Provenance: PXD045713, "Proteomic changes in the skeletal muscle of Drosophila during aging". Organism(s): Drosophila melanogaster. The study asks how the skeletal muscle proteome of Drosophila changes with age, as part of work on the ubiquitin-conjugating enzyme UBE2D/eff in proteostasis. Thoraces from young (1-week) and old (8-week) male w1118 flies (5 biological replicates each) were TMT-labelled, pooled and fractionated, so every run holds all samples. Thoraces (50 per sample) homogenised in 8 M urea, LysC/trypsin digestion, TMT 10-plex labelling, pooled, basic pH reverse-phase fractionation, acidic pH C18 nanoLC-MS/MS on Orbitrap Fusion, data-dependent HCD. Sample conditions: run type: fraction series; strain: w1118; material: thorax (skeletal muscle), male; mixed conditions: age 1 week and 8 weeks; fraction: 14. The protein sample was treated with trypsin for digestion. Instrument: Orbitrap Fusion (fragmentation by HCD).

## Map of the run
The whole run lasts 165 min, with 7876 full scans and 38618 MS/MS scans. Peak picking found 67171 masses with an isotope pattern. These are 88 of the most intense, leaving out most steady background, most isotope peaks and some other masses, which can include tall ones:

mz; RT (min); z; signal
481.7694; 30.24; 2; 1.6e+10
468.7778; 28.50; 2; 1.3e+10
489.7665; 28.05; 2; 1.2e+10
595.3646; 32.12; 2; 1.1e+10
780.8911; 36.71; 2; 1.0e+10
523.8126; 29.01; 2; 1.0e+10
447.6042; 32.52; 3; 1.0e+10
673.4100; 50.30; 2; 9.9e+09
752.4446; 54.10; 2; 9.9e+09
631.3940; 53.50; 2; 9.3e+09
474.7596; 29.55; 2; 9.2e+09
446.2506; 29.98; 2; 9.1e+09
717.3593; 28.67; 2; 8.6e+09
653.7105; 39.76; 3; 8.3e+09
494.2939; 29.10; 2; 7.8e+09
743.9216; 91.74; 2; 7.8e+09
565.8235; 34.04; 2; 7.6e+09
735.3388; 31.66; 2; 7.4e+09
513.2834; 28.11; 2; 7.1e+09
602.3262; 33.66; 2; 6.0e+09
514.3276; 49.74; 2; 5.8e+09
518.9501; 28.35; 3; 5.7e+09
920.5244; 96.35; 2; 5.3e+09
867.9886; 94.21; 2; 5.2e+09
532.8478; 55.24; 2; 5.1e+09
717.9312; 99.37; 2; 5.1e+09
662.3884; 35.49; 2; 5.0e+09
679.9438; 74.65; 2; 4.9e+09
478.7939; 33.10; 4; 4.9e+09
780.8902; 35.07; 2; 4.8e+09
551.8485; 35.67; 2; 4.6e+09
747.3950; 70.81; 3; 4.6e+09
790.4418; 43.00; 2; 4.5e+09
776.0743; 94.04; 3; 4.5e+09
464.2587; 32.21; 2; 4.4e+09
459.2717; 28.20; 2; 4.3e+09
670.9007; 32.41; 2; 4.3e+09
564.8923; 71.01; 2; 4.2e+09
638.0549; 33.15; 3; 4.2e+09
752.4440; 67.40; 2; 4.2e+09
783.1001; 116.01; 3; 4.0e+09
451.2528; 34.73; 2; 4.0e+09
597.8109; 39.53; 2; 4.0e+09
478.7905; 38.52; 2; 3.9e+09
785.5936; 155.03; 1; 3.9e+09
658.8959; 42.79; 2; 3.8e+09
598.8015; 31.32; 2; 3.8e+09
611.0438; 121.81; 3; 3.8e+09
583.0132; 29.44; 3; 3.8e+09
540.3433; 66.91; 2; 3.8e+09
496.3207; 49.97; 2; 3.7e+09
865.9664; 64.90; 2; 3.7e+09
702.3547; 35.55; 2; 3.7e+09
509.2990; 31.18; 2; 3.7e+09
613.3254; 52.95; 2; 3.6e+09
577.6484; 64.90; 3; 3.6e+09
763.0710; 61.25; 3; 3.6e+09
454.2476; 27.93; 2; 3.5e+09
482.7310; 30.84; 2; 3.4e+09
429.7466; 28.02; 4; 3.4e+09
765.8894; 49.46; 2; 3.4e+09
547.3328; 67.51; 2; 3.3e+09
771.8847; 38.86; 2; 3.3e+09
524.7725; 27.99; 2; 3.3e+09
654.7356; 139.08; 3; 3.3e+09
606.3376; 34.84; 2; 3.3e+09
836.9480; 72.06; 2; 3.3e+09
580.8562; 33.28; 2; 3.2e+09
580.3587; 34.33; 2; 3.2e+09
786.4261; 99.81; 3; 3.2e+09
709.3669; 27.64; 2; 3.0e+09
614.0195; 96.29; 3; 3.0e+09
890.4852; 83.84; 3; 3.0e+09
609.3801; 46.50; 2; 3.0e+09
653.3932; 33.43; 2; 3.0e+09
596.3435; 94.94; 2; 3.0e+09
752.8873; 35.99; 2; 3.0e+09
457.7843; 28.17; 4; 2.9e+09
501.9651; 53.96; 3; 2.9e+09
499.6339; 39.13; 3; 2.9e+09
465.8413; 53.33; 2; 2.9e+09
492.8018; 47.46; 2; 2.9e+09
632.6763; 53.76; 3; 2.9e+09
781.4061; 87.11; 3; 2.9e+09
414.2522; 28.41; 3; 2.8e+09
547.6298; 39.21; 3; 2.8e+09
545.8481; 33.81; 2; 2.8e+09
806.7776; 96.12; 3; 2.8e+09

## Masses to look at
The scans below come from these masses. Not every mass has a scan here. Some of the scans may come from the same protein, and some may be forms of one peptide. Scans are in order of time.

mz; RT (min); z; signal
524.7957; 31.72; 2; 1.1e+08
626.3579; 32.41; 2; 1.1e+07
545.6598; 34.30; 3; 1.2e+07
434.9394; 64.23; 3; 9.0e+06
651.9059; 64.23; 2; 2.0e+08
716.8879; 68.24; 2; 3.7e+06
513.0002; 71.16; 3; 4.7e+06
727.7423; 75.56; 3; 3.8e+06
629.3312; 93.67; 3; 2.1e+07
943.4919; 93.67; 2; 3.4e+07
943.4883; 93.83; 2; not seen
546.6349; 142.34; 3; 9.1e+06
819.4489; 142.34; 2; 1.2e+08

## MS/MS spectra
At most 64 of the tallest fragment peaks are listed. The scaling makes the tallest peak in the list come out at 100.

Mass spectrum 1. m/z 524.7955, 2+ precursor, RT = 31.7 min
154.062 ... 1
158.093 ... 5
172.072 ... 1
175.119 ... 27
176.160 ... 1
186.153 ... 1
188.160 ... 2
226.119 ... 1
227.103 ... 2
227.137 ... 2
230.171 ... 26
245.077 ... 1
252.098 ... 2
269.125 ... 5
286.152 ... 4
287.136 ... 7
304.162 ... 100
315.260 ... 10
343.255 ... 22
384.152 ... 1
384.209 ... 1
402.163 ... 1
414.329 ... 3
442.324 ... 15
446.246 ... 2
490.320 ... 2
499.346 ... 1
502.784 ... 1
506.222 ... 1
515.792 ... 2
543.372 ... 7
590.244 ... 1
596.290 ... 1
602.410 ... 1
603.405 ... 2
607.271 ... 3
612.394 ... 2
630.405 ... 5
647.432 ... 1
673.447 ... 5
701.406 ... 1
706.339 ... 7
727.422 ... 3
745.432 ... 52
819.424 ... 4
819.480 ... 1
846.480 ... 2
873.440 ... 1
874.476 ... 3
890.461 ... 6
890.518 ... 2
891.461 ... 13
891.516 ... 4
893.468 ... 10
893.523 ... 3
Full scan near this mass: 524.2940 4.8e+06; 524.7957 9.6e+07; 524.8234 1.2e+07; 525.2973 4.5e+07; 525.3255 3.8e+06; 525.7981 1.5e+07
Peaks accounted for: 158.093: y1-NH3, 175.119: y1, 230.171: tag ion, 245.077: internal DE, 286.152: y2-H2O, 287.136: y2-NH3, 304.162: y2, 315.260: a1, 343.255: b1, 402.163: y3-NH3, 414.329: a2, 442.324: b2, 506.222: y4, 515.792: prec-H2O²⁺, 543.372: b3, 590.244: y5-NH3, 602.410: a4, 607.271: y5, 612.394: b4-H2O, 630.405: b4, 706.339: y6, 727.422: b5-H2O, 745.432: b5, 846.480: a6, 874.476: b6
Sequence: [+229.1629]-LVTSDER (near certain)
Source protein: Uncharacterized protein, isoform D (Dmel\CG31974, M9PDQ9)

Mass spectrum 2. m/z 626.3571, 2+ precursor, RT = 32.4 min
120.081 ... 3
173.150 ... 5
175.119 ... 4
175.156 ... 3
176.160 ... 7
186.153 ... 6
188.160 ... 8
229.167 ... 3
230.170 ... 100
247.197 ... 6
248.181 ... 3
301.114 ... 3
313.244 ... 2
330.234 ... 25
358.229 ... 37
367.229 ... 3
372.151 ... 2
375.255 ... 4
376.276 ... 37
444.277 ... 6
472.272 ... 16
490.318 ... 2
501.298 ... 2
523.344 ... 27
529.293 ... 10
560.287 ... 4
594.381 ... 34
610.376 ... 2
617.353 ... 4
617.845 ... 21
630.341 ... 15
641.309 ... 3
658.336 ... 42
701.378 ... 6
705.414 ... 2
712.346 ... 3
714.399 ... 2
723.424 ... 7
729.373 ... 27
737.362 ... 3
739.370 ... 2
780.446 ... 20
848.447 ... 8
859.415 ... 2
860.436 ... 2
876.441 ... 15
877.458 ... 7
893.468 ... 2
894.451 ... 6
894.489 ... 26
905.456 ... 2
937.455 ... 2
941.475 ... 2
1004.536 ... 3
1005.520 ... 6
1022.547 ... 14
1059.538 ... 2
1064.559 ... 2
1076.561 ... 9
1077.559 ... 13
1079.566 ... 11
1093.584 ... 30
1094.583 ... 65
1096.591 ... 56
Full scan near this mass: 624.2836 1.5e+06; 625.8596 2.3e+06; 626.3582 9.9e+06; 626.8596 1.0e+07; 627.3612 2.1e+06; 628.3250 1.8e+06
Peaks accounted for: 120.081: imm(F), 230.170: tag ion, 301.114: internal NGE, 330.234: a1, 358.229: b1, 372.151: internal NGEA, 376.276: y1, 444.277: a2, 472.272: b2, 501.298: a3, 523.344: y2, 529.293: b3, 594.381: y3, 617.353: prec-H2O²⁺, 617.845: prec-NH3²⁺, 630.341: a4, 641.309: b4-NH3, 658.336: b4, 701.378: a5, 705.414: y4-H2O, 712.346: b5-NH3, 723.424: y4, 729.373: b5, 780.446: y5, 848.447: a6, 859.415: b6-NH3, 876.441: b6, 877.458: y6-NH3, 894.489: y6
Sequence: [+229.1629]-QNGEAFK[+229.1629] (near certain)
Source protein: Esterase CG5412 (CG5412, Q9VDL1)

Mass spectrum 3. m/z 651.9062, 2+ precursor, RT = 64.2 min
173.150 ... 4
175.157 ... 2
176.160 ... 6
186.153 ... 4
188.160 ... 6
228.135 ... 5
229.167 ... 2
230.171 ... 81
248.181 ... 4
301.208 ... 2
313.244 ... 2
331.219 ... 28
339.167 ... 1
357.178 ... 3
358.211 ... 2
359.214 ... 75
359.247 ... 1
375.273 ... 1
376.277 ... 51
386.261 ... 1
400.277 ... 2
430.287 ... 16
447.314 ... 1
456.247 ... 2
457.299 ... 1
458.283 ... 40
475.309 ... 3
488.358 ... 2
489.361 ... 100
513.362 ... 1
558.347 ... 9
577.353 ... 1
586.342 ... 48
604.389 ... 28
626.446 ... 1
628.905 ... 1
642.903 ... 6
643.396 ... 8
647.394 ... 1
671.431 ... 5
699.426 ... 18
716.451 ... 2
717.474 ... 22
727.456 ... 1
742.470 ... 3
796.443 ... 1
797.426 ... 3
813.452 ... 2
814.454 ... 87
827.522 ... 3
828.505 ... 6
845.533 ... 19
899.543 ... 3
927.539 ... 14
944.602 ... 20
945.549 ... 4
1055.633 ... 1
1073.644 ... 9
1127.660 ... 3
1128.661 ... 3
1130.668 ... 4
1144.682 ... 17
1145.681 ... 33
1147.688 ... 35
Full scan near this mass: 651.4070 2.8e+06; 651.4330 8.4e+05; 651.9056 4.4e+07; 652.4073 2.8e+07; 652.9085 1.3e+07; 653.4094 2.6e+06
Peaks accounted for: 228.135: internal VQ, 230.171: tag ion, 331.219: a1, 357.178: internal QLD, 359.214: b1, 359.247: y1-NH3, 376.277: y1, 430.287: a2, 456.247: internal VQLD, 458.283: b2, 489.361: y2, 558.347: a3, 586.342: b3, 604.389: y3, 642.903: prec-H2O²⁺, 643.396: prec-NH3²⁺, 671.431: a4, 699.426: b4, 717.474: y4, 796.443: b5-H2O, 797.426: b5-NH3, 814.454: b5, 827.522: y5-H2O, 828.505: y5-NH3, 845.533: y5, 899.543: a6, 927.539: b6, 944.602: y6
Sequence: [+229.1629]-EVQLDIK[+229.1629] (near certain)
Source protein: Nuak family kinase, isoform M (Nuak, A0A6H2EG35)

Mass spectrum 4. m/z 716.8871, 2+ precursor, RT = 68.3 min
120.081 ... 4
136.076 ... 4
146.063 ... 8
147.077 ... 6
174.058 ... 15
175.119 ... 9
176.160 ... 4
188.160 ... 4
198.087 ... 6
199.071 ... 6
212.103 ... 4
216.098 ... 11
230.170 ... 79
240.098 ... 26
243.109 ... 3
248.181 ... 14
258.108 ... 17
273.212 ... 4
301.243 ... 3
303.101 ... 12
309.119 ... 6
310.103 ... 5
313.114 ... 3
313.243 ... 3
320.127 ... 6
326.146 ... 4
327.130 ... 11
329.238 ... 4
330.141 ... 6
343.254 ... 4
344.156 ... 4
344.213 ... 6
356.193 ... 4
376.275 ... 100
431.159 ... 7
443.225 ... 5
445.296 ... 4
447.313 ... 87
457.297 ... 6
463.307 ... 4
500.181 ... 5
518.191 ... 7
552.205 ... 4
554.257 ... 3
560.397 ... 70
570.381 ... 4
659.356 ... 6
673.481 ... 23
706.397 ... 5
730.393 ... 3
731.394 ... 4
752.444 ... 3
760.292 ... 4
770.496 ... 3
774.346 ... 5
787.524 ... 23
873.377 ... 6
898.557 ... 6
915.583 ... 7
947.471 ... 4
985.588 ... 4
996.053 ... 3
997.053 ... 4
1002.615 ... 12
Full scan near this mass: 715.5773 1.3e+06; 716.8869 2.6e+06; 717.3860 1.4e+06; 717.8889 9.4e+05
Peaks accounted for: 146.063: a1, 174.058: b1, 198.087: internal QS-H2O, 216.098: internal QS, 230.170: tag ion, 240.098: internal EQ-H2O, 243.109: internal QN, 258.108: internal EQ, 303.101: b2, 326.146: internal QSQ-H2O, 330.141: internal SQN, 344.156: internal QSQ, 356.193: internal QNL, 376.275: y1, 431.159: b3, 443.225: internal SQNL, 447.313: y2, 500.181: b4-H2O, 518.191: b4, 560.397: y3, 673.481: y4, 760.292: b6, 770.496: y5-NH3, 787.524: y5, 873.377: b7, 898.557: y6-NH3, 915.583: y6, 985.588: y7-NH3, 1002.615: y7
Sequence: [+42.0106]-MEQSQNLLAK[+229.1629] (near certain)
Source protein: RE70153p (CG7346, Q8SXX6)

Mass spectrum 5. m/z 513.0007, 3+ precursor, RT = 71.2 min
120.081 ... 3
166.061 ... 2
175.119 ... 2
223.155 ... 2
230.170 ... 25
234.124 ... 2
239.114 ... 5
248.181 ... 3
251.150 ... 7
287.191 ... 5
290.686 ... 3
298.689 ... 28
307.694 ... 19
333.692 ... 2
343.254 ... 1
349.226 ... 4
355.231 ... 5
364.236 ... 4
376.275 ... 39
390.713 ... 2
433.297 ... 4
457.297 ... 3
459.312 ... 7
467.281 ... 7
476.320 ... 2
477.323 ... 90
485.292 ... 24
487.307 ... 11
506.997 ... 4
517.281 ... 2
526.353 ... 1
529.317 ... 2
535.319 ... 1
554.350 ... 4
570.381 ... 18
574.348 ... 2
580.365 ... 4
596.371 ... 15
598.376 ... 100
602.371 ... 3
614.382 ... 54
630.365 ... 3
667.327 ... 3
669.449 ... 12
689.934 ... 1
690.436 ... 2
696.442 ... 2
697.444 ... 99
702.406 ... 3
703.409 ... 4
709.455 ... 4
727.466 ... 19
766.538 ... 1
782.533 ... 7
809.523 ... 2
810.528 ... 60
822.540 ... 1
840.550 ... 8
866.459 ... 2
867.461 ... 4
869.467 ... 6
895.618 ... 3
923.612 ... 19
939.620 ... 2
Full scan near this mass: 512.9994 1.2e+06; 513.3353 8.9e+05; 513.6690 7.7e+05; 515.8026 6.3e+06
Peaks accounted for: 223.155: internal LH-CO, 230.170: tag ion, 239.114: internal HT, 251.150: internal LH, 287.191: b1, 298.689: y3-H2O²⁺, 307.694: y3²⁺, 355.231: y4-H2O²⁺, 364.236: y4²⁺, 376.275: y1, 457.297: a3, 459.312: y2-H2O, 467.281: b3-H2O, 477.323: y2, 485.292: b3, 506.997: prec-H2O³⁺, 570.381: a4, 580.365: b4-H2O, 596.371: y3-H2O, 598.376: b4, 614.382: y3, 669.449: a5, 697.444: b5, 709.455: y4-H2O, 727.466: y4, 782.533: a6, 810.528: b6, 822.540: y5-H2O, 840.550: y5, 895.618: a7, 923.612: b7, 939.620: y6
Sequence: [+229.1629]-GPTLVLLHTK[+229.1629] (near certain)
Source protein: a variant or close relative of Nuak family kinase, isoform M (Nuak, A0A6H2EG35)

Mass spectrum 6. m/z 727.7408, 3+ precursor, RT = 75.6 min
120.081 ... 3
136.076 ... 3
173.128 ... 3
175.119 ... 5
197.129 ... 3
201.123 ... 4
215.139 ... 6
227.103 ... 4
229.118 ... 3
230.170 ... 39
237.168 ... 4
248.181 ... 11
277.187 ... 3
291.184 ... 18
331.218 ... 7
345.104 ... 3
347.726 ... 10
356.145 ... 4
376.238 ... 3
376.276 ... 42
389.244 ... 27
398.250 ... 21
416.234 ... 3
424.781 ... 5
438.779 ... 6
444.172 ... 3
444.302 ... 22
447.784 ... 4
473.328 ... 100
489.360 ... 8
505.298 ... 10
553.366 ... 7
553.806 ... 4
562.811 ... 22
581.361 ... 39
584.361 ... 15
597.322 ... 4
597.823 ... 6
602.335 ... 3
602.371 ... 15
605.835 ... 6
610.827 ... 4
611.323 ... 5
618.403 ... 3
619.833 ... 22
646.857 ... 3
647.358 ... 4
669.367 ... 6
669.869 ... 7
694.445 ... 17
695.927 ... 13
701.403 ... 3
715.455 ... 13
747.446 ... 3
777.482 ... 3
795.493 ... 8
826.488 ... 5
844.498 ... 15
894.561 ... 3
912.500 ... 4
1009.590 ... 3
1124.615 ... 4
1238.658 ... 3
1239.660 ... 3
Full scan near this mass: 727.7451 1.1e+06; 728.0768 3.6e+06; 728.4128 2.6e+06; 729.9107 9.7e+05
Peaks accounted for: 173.128: internal TV-CO, 197.129: internal LT-H2O, 201.123: internal TV, 215.139: internal LT, 227.103: internal EP, 229.118: internal VE, 230.170: tag ion, 237.168: y2²⁺, 291.184: b3²⁺, 331.218: b1, 345.104: internal DDN, 347.726: b4²⁺, 376.276: y1, 389.244: b5-H2O²⁺, 398.250: b5²⁺, 438.779: b6-H2O²⁺, 444.172: internal VDDN, 444.302: b2, 447.784: b6²⁺, 473.328: y2, 505.298: b7²⁺, 553.366: a3, 553.806: b8-H2O²⁺, 562.811: b8²⁺, 581.361: b3, 584.361: y3-H2O, 602.371: y3, 610.827: b9-H2O²⁺, 611.323: b9-NH3²⁺, 619.833: b9²⁺, 669.367: b10²⁺, 669.869: b10²⁺ M+1, 694.445: b4, 715.455: y4, 777.482: b5-H2O, 795.493: b5, 826.488: y5-H2O, 844.498: y5, 894.561: b6, 1009.590: b7, 1124.615: b8, 1238.658: b9, 1239.660: b9 M+1
Sequence: [+229.1629]-TLHLTVDDNVEIEPK[+229.1629] (near certain)
Source protein: Vacuolar protein sorting-associated protein 33A (car, Q9Y1I2)

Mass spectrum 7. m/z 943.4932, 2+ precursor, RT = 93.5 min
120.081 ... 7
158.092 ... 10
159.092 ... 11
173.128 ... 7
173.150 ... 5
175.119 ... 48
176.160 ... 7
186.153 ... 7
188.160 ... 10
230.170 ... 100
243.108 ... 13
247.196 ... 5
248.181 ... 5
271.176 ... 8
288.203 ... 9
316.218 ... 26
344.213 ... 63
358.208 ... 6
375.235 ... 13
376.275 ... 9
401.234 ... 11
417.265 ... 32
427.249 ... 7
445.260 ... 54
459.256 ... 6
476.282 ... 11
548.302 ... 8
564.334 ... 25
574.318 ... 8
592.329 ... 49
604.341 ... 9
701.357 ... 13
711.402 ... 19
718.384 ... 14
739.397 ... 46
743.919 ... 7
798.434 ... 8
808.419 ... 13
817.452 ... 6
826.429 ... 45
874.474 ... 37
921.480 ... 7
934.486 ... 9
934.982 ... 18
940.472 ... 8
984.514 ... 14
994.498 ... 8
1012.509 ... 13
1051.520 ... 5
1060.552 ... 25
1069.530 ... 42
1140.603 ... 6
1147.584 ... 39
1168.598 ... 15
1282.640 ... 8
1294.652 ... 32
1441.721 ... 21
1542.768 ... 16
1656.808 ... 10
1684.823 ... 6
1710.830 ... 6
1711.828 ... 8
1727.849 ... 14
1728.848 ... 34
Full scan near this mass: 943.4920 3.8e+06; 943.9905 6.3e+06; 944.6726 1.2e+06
Peaks accounted for: 120.081: imm(F), 158.092: y1-NH3, 159.092: imm(W), 175.119: y1, 230.170: tag ion, 243.108: internal NQ, 271.176: y2-NH3, 288.203: y2, 316.218: a1, 344.213: b1, 358.208: y3-NH3, 375.235: y3, 417.265: a2, 427.249: b2-H2O, 445.260: b2, 459.256: y4-NH3, 476.282: y4, 564.334: a3, 574.318: b3-H2O, 592.329: b3, 604.341: y5, 701.357: y6-NH3, 711.402: a4, 718.384: y6, 739.397: b4, 798.434: a5, 808.419: b5-H2O, 817.452: y7, 826.429: b5, 874.474: y8, 934.486: prec-H2O²⁺, 934.982: prec-NH3²⁺, 984.514: a6, 994.498: b6-H2O, 1012.509: b6, 1051.520: b7-H2O, 1060.552: y9, 1069.530: b7, 1140.603: a8, 1147.584: y10, 1168.598: b8, 1282.640: b9, 1294.652: y11, 1441.721: y12, 1542.768: y13
Sequence: [+229.1629]-NTFFSWGVNQTSLR (near certain)
Source protein: carnitine O-palmitoyltransferase (whd, Q9V3K9)

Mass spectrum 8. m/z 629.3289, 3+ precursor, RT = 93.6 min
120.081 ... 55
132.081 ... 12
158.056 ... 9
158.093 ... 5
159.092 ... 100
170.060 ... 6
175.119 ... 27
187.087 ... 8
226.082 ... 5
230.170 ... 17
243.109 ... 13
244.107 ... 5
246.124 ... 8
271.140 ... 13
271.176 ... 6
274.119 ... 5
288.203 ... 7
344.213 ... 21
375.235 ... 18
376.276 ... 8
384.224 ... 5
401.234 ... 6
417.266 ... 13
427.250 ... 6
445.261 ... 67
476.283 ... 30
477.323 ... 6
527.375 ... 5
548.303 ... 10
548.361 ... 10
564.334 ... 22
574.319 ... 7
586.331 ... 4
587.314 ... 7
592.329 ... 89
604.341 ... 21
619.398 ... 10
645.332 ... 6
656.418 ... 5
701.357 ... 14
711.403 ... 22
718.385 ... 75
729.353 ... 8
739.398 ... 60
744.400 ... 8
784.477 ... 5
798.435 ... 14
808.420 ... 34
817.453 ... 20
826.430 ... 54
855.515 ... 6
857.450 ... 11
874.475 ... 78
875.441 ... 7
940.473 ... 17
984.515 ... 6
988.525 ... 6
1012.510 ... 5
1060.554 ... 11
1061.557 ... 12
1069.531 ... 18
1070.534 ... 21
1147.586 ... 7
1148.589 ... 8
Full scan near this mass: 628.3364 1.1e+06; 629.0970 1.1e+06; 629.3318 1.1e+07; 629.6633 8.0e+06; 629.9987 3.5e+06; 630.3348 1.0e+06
Same neutral mass as scan 7, at another charge and at about the same time. Recurring here: scan 7's y3, y4, y5, y6, y7, y8, y9 and y10.
Peaks accounted for: 120.081: imm(F), 158.093: y1-NH3, 159.092: imm(W), 175.119: y1, 230.170: tag ion, 243.109: internal NQ, 244.107: internal WG, 246.124: internal SW-CO, 271.140: internal GVN, 271.176: y2-NH3, 274.119: internal SW, 288.203: y2, 344.213: b1, 375.235: y3, 417.266: a2, 427.250: b2-H2O, 445.261: b2, 476.283: y4, 564.334: a3, 574.319: b3-H2O, 586.331: y5-H2O, 587.314: y5-NH3, 592.329: b3, 604.341: y5, 701.357: y6-NH3, 711.403: a4, 718.385: y6, 739.398: b4, 798.435: a5, 808.420: b5-H2O, 817.453: y7, 826.430: b5, 857.450: y8-NH3, 874.475: y8, 984.515: a6, 1012.510: b6, 1060.554: y9, 1061.557: y9 M+1, 1069.531: b7, 1070.534: b7 M+1, 1147.586: y10, 1148.589: y10 M+1
Sequence: [+229.1629]-NTFFSWGVNQTSLR (near certain)
Source protein: carnitine O-palmitoyltransferase (whd, Q9V3K9)

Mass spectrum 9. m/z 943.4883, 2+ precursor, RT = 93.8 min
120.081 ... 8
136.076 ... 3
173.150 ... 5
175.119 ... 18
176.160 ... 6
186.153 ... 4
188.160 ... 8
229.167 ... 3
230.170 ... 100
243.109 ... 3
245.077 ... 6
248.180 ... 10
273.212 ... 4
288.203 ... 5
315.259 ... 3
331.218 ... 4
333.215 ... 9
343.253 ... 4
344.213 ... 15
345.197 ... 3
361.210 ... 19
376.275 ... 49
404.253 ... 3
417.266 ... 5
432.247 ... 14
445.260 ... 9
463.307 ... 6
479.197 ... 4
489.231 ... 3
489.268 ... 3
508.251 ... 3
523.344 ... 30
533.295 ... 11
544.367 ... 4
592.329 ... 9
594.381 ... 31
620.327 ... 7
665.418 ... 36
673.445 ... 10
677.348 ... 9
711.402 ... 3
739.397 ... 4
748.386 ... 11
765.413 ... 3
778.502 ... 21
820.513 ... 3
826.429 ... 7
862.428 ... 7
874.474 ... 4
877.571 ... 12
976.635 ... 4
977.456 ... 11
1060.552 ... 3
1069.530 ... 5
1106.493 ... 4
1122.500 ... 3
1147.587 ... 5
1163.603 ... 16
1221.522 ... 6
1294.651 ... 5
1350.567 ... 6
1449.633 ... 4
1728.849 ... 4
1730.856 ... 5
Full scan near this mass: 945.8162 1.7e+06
Same neutral mass as scan 8, in a different charge state and at about the same time. The peaks in common include scan 8's b4, b5, b7, y1, y2, y8, y9 and y10.
Peaks accounted for: 120.081: imm(F), 175.119: y1, 230.170: tag ion, 288.203: y2, 344.213: b1, 417.266: a2, 445.260: b2, 592.329: b3, 711.402: a4, 739.397: b4, 826.429: b5, 874.474: y8, 1060.552: y9, 1069.530: b7, 1147.587: y10, 1294.651: y11
Sequence: [+229.1629]-NTFFSWGVNQTSLR (near certain)
Source protein: carnitine O-palmitoyltransferase (whd, Q9V3K9)

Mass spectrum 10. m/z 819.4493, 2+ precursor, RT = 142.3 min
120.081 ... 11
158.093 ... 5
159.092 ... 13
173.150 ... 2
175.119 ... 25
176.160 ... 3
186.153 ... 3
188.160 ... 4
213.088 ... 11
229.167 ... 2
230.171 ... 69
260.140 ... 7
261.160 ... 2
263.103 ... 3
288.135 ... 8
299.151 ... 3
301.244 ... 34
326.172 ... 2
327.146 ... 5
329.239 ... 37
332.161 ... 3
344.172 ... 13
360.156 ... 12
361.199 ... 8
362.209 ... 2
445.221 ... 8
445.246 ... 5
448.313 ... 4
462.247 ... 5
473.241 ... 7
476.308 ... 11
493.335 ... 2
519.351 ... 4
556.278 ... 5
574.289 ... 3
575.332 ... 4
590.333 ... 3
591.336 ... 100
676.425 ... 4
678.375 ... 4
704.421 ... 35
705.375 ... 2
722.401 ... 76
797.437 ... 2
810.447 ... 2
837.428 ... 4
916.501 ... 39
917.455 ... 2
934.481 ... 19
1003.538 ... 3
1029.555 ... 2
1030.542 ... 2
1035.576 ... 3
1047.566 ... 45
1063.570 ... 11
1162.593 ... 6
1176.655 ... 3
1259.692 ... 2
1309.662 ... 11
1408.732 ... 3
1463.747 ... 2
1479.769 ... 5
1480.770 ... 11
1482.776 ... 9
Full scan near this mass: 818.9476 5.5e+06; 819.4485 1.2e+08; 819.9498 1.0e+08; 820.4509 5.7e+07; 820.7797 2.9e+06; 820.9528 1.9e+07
Peaks accounted for: 120.081: imm(F), 158.093: y1-NH3, 159.092: imm(W), 175.119: y1, 213.088: internal PD, 230.171: tag ion, 260.140: internal TW-CO, 261.160: internal FL, 263.103: internal FD, 288.135: internal TW, 301.244: a1, 326.172: internal DLP, 329.239: b1, 344.172: y2-NH3, 360.156: internal PDF, 361.199: y2, 362.209: internal FLT, 445.221: y3-NH3, 448.313: a2, 462.247: y3, 473.241: internal FDLP, 476.308: b2, 574.289: internal PDFLT, 575.332: y4, 591.336: b3, 676.425: a4, 704.421: b4, 705.375: y5-NH3, 722.401: y5, 810.447: prec-H2O²⁺, 837.428: y6, 916.501: b6, 917.455: y7-NH3, 934.481: y7, 1029.555: y8-H2O, 1030.542: y8-NH3, 1035.576: a7, 1047.566: y8, 1063.570: b7, 1162.593: y9, 1176.655: b8, 1259.692: b9-H2O, 1309.662: y10
Sequence: [+229.1629]-VFDLPDFLTWR (near certain)
Source protein: FGGY carbohydrate kinase domain-containing protein (Dmel\CG11594, Q9VZJ8)

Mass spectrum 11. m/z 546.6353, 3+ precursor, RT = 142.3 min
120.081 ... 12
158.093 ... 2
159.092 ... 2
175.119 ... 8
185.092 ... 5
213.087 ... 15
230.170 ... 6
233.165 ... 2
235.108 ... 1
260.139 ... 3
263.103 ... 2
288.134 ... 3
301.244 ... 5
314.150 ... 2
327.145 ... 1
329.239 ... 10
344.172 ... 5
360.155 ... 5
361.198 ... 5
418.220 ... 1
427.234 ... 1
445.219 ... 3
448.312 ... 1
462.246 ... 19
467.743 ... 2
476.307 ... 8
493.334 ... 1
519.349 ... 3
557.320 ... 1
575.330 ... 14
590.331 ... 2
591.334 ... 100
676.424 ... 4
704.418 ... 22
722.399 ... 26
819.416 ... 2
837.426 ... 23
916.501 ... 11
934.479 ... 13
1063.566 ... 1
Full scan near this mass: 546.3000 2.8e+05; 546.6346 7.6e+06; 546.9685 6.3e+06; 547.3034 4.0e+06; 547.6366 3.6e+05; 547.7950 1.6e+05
The same neutral mass as scan 10, at another charge and at about the same time. Shared peaks include scan 10's b7, y1, y2, y3, y4, y5, y6 and y7.
Peaks accounted for: 120.081: imm(F), 158.093: y1-NH3, 159.092: imm(W), 175.119: y1, 185.092: internal PD-CO, 213.087: internal PD, 230.170: tag ion, 235.108: internal FD-CO, 260.139: internal TW-CO, 263.103: internal FD, 288.134: internal TW, 301.244: a1, 329.239: b1, 344.172: y2-NH3, 360.155: internal PDF, 361.198: y2, 445.219: y3-NH3, 448.312: a2, 462.246: y3, 467.743: y7²⁺, 476.307: b2, 557.320: y4-H2O, 575.330: y4, 591.334: b3, 676.424: a4, 704.418: b4, 722.399: y5, 819.416: y6-H2O, 837.426: y6, 916.501: b6, 934.479: y7, 1063.566: b7
Sequence: [+229.1629]-VFDLPDFLTWR (near certain)
Source protein: FGGY carbohydrate kinase domain-containing protein (Dmel\CG11594, Q9VZJ8)

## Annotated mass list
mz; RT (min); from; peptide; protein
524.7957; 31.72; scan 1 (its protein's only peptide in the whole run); [+229.1629]-LVTSDER; Uncharacterized protein, isoform D (M9PDQ9) (rests on one peptide)
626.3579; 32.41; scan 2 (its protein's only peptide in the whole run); [+229.1629]-QNGEAFK[+229.1629]; CG5412 (rests on one peptide)
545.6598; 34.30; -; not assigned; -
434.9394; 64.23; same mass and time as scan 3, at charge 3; [+229.1629]-EVQLDIK[+229.1629]; Nuak
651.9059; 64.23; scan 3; [+229.1629]-EVQLDIK[+229.1629]; Nuak
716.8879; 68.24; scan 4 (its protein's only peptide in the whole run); [+42.0106]-MEQSQNLLAK[+229.1629]; RE70153p (Q8SXX6) (rests on one peptide)
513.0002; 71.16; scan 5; [+229.1629]-GPTLVLLHTK[+229.1629]; a variant or close relative of Nuak
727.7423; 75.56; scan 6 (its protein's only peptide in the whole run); [+229.1629]-TLHLTVDDNVEIEPK[+229.1629]; car (rests on one peptide)
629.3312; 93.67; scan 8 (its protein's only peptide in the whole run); [+229.1629]-NTFFSWGVNQTSLR; whd (rests on one peptide)
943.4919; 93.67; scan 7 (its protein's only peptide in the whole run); [+229.1629]-NTFFSWGVNQTSLR; whd (rests on one peptide)
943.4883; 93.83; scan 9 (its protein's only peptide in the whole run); [+229.1629]-NTFFSWGVNQTSLR; whd (rests on one peptide)
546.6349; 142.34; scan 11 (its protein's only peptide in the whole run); [+229.1629]-VFDLPDFLTWR; FGGY carbohydrate kinase domain-containing protein (Q9VZJ8) (rests on one peptide)
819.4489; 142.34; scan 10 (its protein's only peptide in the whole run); [+229.1629]-VFDLPDFLTWR; FGGY carbohydrate kinase domain-containing protein (Q9VZJ8) (rests on one peptide)

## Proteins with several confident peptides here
- Scans 3 and 5: 2 peptides of Nuak family kinase, isoform M (Nuak, A0A6H2EG35) or of its close relatives.